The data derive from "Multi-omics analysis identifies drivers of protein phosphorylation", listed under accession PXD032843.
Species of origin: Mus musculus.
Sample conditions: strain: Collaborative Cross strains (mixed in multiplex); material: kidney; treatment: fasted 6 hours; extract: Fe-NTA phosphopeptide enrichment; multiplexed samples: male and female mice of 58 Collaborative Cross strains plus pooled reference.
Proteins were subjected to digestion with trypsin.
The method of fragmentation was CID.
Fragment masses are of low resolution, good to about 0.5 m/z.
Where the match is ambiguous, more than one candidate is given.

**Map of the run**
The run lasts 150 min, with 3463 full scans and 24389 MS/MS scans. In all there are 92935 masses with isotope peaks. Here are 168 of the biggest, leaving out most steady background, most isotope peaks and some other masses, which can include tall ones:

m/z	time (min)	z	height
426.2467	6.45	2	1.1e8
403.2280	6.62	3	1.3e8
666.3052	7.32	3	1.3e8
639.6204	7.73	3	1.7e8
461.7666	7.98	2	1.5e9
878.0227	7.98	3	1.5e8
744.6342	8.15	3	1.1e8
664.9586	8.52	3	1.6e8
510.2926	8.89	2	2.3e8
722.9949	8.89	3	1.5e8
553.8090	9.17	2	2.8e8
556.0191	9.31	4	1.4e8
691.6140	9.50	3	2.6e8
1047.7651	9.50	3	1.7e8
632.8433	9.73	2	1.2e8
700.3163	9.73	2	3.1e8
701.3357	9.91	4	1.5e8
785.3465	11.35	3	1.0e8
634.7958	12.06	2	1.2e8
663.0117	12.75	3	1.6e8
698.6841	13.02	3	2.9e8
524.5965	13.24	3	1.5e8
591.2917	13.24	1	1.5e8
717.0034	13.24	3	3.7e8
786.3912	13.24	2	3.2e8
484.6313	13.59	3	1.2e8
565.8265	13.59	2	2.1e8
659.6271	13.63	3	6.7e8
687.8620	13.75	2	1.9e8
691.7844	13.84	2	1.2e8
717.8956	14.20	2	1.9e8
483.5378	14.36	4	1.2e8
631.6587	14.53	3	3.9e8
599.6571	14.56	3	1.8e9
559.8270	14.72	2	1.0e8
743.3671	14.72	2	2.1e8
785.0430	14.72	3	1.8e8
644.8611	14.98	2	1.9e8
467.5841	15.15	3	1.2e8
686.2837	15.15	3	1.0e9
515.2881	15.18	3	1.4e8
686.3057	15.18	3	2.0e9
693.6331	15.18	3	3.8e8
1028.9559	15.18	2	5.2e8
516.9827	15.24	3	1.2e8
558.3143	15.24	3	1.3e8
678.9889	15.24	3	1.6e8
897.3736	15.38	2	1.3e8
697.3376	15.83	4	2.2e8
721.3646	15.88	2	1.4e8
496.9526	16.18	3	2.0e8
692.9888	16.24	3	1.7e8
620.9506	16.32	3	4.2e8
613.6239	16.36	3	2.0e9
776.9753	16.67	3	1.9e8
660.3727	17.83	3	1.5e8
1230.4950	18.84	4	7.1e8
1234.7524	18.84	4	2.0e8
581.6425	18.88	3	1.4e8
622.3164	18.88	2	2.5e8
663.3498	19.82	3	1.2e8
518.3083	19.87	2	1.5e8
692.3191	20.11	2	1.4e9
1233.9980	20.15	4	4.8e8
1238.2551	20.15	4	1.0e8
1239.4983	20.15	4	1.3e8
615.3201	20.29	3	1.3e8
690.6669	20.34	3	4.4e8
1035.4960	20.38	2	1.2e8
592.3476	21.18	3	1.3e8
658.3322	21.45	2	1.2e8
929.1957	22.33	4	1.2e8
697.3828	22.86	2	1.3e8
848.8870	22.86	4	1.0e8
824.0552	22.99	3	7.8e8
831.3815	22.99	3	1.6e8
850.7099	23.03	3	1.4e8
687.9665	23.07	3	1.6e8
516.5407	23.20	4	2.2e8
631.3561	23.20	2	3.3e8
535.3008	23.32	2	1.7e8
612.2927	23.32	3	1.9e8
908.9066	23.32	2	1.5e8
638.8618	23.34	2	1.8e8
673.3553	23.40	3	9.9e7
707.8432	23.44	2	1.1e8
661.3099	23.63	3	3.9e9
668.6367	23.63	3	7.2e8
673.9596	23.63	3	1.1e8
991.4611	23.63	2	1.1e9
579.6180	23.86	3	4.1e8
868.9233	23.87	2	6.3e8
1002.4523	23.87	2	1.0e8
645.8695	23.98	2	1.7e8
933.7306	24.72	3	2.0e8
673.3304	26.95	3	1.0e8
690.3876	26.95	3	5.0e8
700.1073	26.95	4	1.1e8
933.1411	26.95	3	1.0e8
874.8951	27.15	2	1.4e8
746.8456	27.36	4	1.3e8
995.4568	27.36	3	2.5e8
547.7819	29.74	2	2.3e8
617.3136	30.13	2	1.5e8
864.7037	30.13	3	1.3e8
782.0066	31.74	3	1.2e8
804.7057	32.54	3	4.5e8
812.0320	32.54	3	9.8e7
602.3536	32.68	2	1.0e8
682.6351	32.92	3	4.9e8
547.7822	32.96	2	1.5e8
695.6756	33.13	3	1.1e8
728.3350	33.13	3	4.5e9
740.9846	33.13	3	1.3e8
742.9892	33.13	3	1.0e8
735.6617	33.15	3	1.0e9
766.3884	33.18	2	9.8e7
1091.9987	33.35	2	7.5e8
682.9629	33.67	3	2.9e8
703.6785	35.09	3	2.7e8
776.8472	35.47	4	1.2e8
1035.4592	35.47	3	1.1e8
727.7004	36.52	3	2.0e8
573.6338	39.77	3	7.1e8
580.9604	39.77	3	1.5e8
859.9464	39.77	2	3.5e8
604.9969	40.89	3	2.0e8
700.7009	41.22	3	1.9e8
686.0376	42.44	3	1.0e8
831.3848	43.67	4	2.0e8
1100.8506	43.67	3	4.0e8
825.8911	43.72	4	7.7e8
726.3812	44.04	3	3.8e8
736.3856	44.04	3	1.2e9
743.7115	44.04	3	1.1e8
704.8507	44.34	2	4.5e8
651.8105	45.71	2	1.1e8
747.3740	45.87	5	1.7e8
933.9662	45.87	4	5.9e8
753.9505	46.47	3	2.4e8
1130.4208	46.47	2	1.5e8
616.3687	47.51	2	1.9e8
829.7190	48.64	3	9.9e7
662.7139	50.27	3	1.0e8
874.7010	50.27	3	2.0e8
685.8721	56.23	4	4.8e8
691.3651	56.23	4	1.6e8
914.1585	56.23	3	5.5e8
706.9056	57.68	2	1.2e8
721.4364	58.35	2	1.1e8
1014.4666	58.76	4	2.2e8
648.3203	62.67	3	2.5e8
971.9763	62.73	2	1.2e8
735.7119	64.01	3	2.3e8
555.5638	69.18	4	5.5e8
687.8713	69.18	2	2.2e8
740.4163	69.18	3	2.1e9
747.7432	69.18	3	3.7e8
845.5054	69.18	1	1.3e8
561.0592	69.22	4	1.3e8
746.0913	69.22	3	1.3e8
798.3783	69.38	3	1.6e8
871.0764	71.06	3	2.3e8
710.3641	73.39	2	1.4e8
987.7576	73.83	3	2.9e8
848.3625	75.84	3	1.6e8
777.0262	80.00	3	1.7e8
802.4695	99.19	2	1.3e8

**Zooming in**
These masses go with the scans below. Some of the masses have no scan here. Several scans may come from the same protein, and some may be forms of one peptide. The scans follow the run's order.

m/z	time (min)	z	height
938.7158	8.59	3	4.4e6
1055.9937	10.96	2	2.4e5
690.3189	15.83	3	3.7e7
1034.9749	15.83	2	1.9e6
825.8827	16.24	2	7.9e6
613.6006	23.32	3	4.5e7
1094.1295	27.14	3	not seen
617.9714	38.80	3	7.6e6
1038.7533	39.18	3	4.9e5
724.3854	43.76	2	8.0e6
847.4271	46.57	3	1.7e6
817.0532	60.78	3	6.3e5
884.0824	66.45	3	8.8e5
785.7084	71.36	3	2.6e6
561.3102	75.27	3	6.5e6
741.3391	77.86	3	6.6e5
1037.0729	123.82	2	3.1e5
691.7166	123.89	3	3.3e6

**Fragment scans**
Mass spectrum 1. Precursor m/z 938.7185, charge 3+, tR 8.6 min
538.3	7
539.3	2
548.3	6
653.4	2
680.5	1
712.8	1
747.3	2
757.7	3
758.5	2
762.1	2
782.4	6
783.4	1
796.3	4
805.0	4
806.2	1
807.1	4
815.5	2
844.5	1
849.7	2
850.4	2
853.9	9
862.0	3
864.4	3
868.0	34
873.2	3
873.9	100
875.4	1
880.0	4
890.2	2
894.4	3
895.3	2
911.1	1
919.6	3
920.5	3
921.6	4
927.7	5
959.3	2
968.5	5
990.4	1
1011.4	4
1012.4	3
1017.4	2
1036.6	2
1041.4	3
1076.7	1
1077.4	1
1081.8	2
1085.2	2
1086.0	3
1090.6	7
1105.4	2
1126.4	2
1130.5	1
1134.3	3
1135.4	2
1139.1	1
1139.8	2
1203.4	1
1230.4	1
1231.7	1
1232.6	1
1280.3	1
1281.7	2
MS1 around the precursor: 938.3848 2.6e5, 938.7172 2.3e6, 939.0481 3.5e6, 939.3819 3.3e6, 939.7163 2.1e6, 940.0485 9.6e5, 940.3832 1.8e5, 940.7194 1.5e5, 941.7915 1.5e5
Candidate sequences:
1. (tmtpro)-QNGSNDS(ph)DRYS(ph)DNDEDSK(tmtpro)	favoured
2. (tmtpro)-QNGS(ph)NDSDRYS(ph)DNDEDSK(tmtpro)	outside chance
3. (tmtpro)-QNGSNDS(ph)DRY(ph)SDNDEDSK(tmtpro)	outside chance
Peak annotations under the best match: 538.3: y2 | 539.3: y2 iso1 | 757.7: y10-H3PO4++ | 782.4: y4 | 783.4: y4 iso1 | 864.4: y11++ | 920.5: b6 | 1011.4: y6 | 1012.4: y6 iso1 | 1126.4: y7 | 1134.3: y16++

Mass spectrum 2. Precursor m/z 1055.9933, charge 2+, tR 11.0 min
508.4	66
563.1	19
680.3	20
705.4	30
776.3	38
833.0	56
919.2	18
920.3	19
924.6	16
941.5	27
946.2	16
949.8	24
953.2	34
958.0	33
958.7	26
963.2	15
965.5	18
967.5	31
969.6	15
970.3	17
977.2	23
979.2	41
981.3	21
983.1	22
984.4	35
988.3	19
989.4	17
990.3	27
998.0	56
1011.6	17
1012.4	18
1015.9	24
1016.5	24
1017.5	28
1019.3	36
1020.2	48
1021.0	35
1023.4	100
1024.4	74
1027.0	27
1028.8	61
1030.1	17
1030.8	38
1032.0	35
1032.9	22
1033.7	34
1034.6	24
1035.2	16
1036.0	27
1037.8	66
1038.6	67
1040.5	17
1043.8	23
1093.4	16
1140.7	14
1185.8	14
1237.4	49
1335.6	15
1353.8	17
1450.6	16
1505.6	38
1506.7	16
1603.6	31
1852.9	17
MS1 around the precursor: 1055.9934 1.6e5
Candidate sequences:
1. (tmtpro)-EEAAAGSGS(ph)TGEGDGK(tmtpro)	favoured
2. (tmtpro)-EEAAAGS(ph)GSTGEGDGK(tmtpro)	outside chance
3. (tmtpro)-EEAAAGSGST(ph)GEGDGK(tmtpro)	outside chance
Peak annotations under the best match: 508.4: y2 | 563.1: b2 | 680.3: y4 | 705.4: b4 | 776.3: b5 | 920.3: b7 | 967.5: y7 | 977.2: b8 | 1093.4: y9-H3PO4 | 1237.4: y11-H3PO4 | 1335.6: y11 | 1450.6: y14-H3PO4 | 1505.6: b14-H3PO4 | 1506.7: b14-H3PO4 iso1 | 1603.6: b14

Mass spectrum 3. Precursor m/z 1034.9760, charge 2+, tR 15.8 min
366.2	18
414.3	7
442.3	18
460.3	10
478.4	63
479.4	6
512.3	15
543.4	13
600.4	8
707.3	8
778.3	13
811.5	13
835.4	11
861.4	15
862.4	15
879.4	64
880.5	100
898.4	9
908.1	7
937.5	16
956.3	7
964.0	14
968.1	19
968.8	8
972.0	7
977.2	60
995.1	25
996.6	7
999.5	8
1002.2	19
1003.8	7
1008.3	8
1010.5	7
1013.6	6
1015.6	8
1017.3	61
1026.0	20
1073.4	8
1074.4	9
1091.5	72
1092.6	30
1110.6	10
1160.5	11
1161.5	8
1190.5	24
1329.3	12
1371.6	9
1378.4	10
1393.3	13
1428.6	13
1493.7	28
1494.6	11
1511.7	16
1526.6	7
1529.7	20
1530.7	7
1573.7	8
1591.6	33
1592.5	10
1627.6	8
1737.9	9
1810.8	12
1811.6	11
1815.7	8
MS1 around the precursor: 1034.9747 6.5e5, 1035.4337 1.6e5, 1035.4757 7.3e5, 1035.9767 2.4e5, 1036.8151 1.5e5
Candidate sequences:
1. (tmtpro)-HTGPNS(ph)PDTANDGFVR	secure
Peak annotations: 414.3: a1 | 442.3: b1 | 460.3: y4-H2O | 478.4: y4 | 479.4: y4 iso1 | 543.4: b2 | 600.4: b3 | 707.3: y6 | 778.3: y7 | 811.5: b5 | 861.4: y8-H2O | 879.4: y8 | 880.5: b6-H3PO4 | 898.4: b14++ | 1026.0: parent-H2O++ | 1073.4: y10-H2O | 1074.4: y10-NH3 | 1091.5: y10 | 1092.6: y10 iso1 | 1160.5: y11-H3PO4 | 1161.5: y11-H3PO4 iso1 | 1190.5: b8 | 1371.6: y13-H3PO4 | 1428.6: y14-H3PO4 | 1493.7: b12-H3PO4 | 1494.6: b12-H3PO4 iso1 | 1526.6: y14 | 1529.7: y15-H3PO4 | 1530.7: y15-H3PO4 iso1 | 1573.7: b12-H2O | 1591.6: b12 | 1592.5: b12 iso1 | 1627.6: y15

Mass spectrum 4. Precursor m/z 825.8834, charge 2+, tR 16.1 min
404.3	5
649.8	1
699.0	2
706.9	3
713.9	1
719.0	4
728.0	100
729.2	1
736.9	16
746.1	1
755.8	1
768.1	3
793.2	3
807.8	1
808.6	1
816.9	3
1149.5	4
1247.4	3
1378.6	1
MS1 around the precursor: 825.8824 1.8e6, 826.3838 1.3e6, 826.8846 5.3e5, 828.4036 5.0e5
Candidate sequences:
1. (tmtpro)-VPS(ph)RQS(ph)LEDR	probable
Peak annotations: 404.3: b1 | 816.9: parent-H2O++ | 1149.5: y9-H3PO4 | 1247.4: y9 | 1378.6: b9-H3PO4

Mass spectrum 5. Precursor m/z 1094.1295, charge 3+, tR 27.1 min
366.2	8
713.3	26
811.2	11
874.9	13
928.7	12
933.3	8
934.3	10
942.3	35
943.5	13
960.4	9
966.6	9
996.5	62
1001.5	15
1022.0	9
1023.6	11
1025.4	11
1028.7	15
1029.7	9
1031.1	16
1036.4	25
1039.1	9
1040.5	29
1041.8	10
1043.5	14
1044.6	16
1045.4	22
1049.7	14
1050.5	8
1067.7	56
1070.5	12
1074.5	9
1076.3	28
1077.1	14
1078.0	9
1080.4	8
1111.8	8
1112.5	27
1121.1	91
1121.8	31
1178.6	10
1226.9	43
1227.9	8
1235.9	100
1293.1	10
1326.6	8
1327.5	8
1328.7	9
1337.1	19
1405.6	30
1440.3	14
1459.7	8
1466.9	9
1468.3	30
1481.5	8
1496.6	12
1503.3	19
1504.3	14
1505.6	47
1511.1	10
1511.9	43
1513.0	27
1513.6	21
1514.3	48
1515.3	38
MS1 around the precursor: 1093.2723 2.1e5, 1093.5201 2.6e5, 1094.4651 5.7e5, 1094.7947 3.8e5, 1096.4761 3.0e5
Candidate sequences:
1. (tmtpro)-SHS(ph)DNDRPNC(cam)SWNTQYSSAYYTSR	uncertain
2. (tmtpro)-S(ph)HSDNDRPNC(cam)SWNTQYSSAYYTSR	outside chance
Peak annotations under the best match: 713.3: b4-H3PO4 | 811.2: b4 | 934.3: y8 | 942.3: b6-H3PO4 | 943.5: b6-H3PO4 iso1 | 1028.7: b14++ | 1036.4: b23+++ | 1040.5: b6 | 1080.4: y9-NH3 | 1121.1: y18++ | 1178.6: y19++ or b7-H2O | 1235.9: y20++ | 1293.1: y21++ | 1326.6: y11 | 1459.7: b21++

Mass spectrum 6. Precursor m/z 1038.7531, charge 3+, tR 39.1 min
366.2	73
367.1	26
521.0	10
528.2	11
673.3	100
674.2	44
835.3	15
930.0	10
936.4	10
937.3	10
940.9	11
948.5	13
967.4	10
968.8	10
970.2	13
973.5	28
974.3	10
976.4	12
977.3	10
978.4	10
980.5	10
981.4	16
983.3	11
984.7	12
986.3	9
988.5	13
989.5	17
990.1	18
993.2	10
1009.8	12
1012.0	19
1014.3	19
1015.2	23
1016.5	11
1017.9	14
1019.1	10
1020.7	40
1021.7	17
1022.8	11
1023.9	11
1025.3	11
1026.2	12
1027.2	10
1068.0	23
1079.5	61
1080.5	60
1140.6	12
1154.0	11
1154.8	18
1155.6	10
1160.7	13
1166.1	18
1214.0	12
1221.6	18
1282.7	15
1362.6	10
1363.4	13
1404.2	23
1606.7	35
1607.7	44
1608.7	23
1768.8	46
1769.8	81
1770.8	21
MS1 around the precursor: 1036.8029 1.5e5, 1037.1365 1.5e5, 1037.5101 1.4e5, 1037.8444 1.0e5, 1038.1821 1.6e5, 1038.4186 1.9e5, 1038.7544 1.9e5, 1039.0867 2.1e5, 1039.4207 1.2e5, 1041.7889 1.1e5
Candidate sequences: no reliable match

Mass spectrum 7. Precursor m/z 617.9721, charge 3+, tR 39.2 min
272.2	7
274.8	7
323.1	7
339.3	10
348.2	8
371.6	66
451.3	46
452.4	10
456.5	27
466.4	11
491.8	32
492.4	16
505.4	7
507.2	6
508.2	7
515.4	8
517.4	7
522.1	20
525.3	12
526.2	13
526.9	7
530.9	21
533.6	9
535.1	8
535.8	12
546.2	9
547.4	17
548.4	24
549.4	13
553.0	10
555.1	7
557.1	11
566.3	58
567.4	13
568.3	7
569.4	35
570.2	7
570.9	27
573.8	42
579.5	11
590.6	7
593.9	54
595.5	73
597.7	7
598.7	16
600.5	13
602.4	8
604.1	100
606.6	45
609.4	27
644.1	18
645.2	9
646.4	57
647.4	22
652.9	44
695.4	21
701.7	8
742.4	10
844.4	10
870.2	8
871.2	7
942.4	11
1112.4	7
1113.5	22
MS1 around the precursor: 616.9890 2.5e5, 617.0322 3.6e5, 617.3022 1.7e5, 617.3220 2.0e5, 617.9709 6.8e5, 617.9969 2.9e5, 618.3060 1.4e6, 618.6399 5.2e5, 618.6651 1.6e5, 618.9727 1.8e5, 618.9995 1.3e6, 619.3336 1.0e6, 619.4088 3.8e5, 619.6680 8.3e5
Candidate sequences:
1. (tmtpro)-M(ox)NSHAT(ph)MLDK(tmtpro)	uncertain
2. (tmtpro)-VIEPPAASC(cam)PS(ph)SPR	outside chance
3. (tmtpro)-M(ox)NS(ph)HATMLDK(tmtpro)	outside chance
Peak annotations under the best match: 451.3: y1 | 522.1: b6++ | 548.4: y2-H2O or b2-H2O | 566.3: y2 | 567.4: y2 iso1 | 600.5: y7++ | 644.1: y8++ or b8++ | 701.7: b9++

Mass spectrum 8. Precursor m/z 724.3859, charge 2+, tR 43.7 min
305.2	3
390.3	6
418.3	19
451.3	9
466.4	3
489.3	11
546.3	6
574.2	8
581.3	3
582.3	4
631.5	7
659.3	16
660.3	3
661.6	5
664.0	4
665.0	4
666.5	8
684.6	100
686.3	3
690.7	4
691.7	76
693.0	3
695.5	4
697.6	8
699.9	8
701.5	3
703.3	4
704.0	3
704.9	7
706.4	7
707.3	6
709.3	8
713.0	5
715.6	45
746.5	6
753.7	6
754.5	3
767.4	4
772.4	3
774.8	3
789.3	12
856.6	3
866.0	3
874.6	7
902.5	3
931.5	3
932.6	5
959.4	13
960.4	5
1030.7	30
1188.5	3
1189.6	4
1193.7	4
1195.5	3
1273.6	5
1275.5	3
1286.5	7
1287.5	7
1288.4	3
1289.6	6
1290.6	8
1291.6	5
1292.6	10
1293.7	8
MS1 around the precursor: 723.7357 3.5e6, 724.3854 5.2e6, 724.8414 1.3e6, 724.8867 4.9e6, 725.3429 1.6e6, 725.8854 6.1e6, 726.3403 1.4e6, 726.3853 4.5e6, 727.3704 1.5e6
Candidate sequences:
1. (tmtpro)-LAGISQGVY(ph)R	secure
Peak annotations: 390.3: a1 | 418.3: b1 | 489.3: b2 | 546.3: b3 | 574.2: y4 | 631.5: a4 | 659.3: b4 | 660.3: b4 iso1 | 715.6: parent-H2O++ | 746.5: b5 | 772.4: y6-NH3 | 789.3: y6 | 856.6: b6-H2O | 874.6: b6 | 902.5: y7 | 931.5: b7 | 959.4: y8 | 960.4: y8 iso1 | 1030.7: b8 | 1273.6: b9

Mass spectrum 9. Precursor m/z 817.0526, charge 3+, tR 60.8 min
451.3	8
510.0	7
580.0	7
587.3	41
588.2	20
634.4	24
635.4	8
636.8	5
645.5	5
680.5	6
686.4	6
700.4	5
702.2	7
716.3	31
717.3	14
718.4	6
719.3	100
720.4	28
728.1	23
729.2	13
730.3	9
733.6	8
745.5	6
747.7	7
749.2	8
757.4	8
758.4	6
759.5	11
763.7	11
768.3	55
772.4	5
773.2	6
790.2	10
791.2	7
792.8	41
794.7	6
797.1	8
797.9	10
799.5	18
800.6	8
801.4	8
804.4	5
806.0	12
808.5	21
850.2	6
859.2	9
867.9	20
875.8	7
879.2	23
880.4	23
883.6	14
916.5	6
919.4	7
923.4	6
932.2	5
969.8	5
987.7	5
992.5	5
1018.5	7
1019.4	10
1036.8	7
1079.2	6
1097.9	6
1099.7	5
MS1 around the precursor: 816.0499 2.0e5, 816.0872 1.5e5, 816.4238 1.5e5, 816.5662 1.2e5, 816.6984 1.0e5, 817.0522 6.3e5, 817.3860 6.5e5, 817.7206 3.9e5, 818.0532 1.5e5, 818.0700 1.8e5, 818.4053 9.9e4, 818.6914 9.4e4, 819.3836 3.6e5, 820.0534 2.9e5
Candidate sequences:
1. (tmtpro)-ESLPSTVS(ph)ANSLYEPEGER	uncertain
2. (tmtpro)-ESLPSTVSANS(ph)LYEPEGER	outside chance
3. (tmtpro)-ESLPS(ph)TVSANSLYEPEGER	outside chance
4. (tmtpro)-ESLPST(ph)VSANSLYEPEGER	outside chance
Peak annotations under the best match: 580.0: b9-H3PO4++ | 587.3: y5 | 588.2: y5 iso1 | 634.4: b3 | 635.4: b3 iso1 | 680.5: b11-H3PO4++ | 716.3: y6 | 717.3: y6 iso1 | 879.2: y7 | 919.4: b6 | 992.5: y8 | 1018.5: b7

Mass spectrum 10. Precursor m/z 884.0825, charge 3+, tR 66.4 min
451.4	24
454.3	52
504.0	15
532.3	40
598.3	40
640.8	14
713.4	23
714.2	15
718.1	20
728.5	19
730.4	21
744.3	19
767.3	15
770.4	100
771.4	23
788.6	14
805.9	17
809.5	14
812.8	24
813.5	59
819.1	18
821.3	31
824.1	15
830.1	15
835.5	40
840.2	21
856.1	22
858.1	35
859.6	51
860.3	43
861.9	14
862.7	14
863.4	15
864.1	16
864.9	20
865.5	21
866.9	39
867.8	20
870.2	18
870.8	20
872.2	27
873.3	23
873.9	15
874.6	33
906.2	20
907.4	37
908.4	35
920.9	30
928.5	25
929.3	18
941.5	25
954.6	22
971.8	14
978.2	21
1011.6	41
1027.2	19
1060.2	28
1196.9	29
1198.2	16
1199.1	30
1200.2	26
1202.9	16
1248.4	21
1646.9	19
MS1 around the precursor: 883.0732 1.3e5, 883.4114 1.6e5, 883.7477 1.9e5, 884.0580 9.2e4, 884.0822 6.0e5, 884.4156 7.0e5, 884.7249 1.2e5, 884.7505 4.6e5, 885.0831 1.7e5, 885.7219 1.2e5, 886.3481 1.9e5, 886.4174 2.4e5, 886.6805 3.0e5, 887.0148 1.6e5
Candidate sequences:
1. (tmtpro)-NLPDS(ph)DSEEC(cam)LVHGDFK(tmtpro)	probable
2. (tmtpro)-NLPDSDS(ph)EEC(cam)LVHGDFK(tmtpro)	outside chance
Peak annotations under the best match: 451.4: y1 | 454.3: y5++ | 504.0: y6++ | 532.3: b2 | 598.3: y2 | 640.8: y8++ | 713.4: y3 | 744.3: b4 | 770.4: y4 | 771.4: y4 iso1 | 812.8: y11++ | 863.4: b12-H2O++ | 870.8: y12++ | 907.4: y5 | 928.5: b6-H3PO4 | 929.3: b6-H3PO4 iso1 | 978.2: b15-H3PO4++ | 1011.6: y14++ | 1027.2: b15++ | 1060.2: y15++

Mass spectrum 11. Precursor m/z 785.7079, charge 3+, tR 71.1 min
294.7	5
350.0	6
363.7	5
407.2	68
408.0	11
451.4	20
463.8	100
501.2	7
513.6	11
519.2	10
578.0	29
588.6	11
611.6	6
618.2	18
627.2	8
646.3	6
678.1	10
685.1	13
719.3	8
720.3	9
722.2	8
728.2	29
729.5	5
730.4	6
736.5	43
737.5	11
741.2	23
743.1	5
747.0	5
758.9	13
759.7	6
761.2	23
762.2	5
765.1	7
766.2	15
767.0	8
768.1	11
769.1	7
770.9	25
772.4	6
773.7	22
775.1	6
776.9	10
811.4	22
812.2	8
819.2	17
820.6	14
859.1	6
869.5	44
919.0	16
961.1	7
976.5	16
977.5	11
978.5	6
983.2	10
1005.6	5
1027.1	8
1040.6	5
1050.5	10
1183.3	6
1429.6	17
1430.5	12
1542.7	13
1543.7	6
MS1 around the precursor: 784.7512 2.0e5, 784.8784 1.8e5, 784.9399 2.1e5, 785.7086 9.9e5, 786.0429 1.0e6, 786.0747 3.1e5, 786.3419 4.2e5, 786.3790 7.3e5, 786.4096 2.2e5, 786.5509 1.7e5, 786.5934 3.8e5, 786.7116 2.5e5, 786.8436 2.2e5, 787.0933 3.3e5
Candidate sequences:
1. (ac)-METDVTS(ph)DTVEVLPQHK(tmtpro)	favoured
2. (ac)-METDVTSDT(ph)VEVLPQHK(tmtpro)	outside chance
Peak annotations under the best match: 294.7: y2++ | 407.2: y4++ | 451.4: y1 | 463.8: y5++ | 513.6: y6++ | 519.2: b4 | 578.0: y7++ | 588.6: y2 | 618.2: b5 | 678.1: y9++ | 685.1: y15+++ | 719.3: b6 | 728.2: y16+++ | 811.4: b14-H2O++ | 819.2: y11++ | 820.6: b14++ or y12-H3PO4++ | 869.5: y12++ | 919.0: y13++ | 976.5: y14++ | 1027.1: y15++ | 1183.3: b10-H2O | 1429.6: b12 | 1430.5: b12 iso1 | 1542.7: b13 | 1543.7: b13 iso1

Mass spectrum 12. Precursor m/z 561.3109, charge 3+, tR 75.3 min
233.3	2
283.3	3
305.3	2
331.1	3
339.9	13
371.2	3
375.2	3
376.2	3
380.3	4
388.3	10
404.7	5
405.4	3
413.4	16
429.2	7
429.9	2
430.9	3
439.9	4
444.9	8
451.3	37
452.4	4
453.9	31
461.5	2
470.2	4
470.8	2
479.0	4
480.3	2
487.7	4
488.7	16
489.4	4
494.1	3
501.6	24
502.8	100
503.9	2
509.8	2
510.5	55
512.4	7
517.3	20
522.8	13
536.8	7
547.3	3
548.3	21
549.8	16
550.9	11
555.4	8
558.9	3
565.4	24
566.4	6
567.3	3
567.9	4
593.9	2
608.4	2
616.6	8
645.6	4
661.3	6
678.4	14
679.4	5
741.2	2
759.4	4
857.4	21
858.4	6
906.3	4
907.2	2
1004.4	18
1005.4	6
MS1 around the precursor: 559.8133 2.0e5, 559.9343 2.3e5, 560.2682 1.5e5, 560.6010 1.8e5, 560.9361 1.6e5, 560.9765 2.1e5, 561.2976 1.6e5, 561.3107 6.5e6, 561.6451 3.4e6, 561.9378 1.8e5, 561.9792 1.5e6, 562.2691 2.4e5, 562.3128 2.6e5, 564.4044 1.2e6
Candidate sequences:
1. (tmtpro)-AS(ph)SLNFLNK(tmtpro)	uncertain
2. (tmtpro)-ASS(ph)LNFLNK(tmtpro)	uncertain
Peak annotations under the best match: 339.9: y3++ | 376.2: b1 | 380.3: b5-H3PO4++ | 413.4: y4++ | 429.2: b5++ | 451.3: y1 | 452.4: y1 iso1 | 453.9: b6-H3PO4++ | 470.2: y5++ | 502.8: b6++ | 510.5: b7-H3PO4++ | 547.3: y2-H2O | 548.3: y2-NH3 | 565.4: y2 | 566.4: y2 iso1 | 616.6: b8++ | 661.3: y3-NH3 | 678.4: y3 | 679.4: y3 iso1 | 759.4: b5-H3PO4 | 857.4: b5 | 858.4: b5 iso1 | 1004.4: b6 | 1005.4: b6 iso1

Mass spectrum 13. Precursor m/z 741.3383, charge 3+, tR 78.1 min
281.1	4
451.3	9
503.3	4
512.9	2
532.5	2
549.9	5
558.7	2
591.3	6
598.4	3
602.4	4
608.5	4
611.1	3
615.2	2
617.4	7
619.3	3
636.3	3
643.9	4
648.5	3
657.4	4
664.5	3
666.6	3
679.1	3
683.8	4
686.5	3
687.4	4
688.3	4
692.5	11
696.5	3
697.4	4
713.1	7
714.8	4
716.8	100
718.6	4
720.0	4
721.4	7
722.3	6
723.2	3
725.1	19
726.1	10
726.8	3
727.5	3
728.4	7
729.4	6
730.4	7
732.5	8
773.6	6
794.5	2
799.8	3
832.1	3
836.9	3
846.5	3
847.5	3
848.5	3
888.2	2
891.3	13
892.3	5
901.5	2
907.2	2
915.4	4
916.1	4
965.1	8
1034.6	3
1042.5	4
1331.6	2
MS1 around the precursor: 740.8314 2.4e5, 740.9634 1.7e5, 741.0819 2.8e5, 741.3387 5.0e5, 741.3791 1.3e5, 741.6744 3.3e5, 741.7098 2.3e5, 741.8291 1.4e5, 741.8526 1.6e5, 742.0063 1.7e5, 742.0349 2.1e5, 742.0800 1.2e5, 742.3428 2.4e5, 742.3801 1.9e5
Candidate sequences:
1. (tmtpro)-STGS(ph)PSSQSQPGTGWVQF	uncertain
2. (tmtpro)-S(ph)TGSPSSQSQPGTGWVQF	outside chance
3. (tmtpro)-STGSPS(ph)SQSQPGTGWVQF	outside chance
Peak annotations under the best match: 451.3: b6++ | 602.4: b9++ | 617.4: b10-H3PO4++ | 636.3: y5 | 794.5: y7 | 891.3: y8 | 892.3: y8 iso1 | 901.5: b6 | 965.1: b16++ | 1331.6: b10

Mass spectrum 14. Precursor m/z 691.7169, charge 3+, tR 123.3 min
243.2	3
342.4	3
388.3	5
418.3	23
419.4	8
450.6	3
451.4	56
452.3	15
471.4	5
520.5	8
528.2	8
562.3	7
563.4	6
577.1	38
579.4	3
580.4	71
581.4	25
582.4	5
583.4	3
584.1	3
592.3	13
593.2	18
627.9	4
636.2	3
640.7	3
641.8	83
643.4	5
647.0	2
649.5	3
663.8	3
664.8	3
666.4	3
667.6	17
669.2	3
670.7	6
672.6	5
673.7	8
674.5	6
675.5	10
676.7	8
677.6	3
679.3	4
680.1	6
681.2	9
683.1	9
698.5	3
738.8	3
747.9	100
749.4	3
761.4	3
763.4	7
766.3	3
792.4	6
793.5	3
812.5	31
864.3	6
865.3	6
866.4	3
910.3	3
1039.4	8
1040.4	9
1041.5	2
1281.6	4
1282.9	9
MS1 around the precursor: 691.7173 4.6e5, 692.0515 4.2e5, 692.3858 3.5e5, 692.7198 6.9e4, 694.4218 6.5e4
Candidate sequences:
1. (tmtpro)-IPS(ph)LDELEVIEK(tmtpro)	secure
Peak annotations: 418.3: b1 | 419.4: b1 iso1 | 451.4: y1 | 452.3: y1 iso1 | 471.4: b6-H3PO4++ | 520.5: b6++ | 528.2: b7-H3PO4++ | 577.1: b7++ | 580.4: y2 | 581.4: y2 iso1 | 592.3: b8-H3PO4++ | 641.8: b8++ or b9-H3PO4++ | 675.5: y3-H2O | 698.5: b10-H3PO4++ | 747.9: b10++ | 792.4: y4 | 793.5: y4 iso1 | 1039.4: b6 | 1281.6: b8

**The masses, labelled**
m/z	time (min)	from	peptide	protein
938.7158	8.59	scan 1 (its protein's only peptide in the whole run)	(tmtpro)-QNGSNDS(ph)DRYS(ph)DNDEDSK(tmtpro) (site uncertain)	Tmpo (rests on one peptide)
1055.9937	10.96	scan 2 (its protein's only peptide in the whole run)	(tmtpro)-EEAAAGSGS(ph)TGEGDGK(tmtpro) (site uncertain)	Psmd3 (rests on one peptide)
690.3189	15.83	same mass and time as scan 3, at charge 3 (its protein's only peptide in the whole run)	(tmtpro)-HTGPNS(ph)PDTANDGFVR	Hnrnph2 (or a close relative) (rests on one peptide)
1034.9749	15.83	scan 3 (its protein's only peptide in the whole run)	(tmtpro)-HTGPNS(ph)PDTANDGFVR	Hnrnph2 (or a close relative) (rests on one peptide)
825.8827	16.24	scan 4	(tmtpro)-VPS(ph)RQS(ph)LEDR	Tjp3
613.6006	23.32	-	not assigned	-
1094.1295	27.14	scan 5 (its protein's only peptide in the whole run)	(tmtpro)-SHS(ph)DNDRPNC(cam)SWNTQYSSAYYTSR (site uncertain)	Srsf10 (rests on one peptide)
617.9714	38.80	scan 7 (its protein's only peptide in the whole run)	(tmtpro)-M(ox)NSHAT(ph)MLDK(tmtpro) (uncertain)	Mdn1, if the peptide is right (rests on one peptide)
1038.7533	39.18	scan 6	not assigned	-
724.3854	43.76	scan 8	(tmtpro)-LAGISQGVY(ph)R	Acad11
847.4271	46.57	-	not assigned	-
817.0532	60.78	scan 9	(tmtpro)-ESLPSTVS(ph)ANSLYEPEGER (site uncertain)	Acap2
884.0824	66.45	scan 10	(tmtpro)-NLPDS(ph)DSEEC(cam)LVHGDFK(tmtpro) (site uncertain)	Acad11
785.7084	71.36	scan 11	(ac)-METDVTS(ph)DTVEVLPQHK(tmtpro) (site uncertain)	Acad11
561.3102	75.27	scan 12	(tmtpro)-AS(ph)SLNFLNK(tmtpro) (site uncertain)	Klc2
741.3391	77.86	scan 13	(tmtpro)-STGS(ph)PSSQSQPGTGWVQF (site uncertain)	Necap2
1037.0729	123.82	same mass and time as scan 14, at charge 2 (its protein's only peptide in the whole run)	(tmtpro)-IPS(ph)LDELEVIEK(tmtpro)	Slc6a19 (rests on one peptide)
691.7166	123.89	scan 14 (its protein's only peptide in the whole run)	(tmtpro)-IPS(ph)LDELEVIEK(tmtpro)	Slc6a19 (rests on one peptide)

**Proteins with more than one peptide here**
- Scans 8, 10 and 11: 3 peptides of Acyl-CoA dehydrogenase family member 11 (Acad11, Q80XL6). These scans cover residues 1-17, 206-222 and 315-324 of its 779 residues.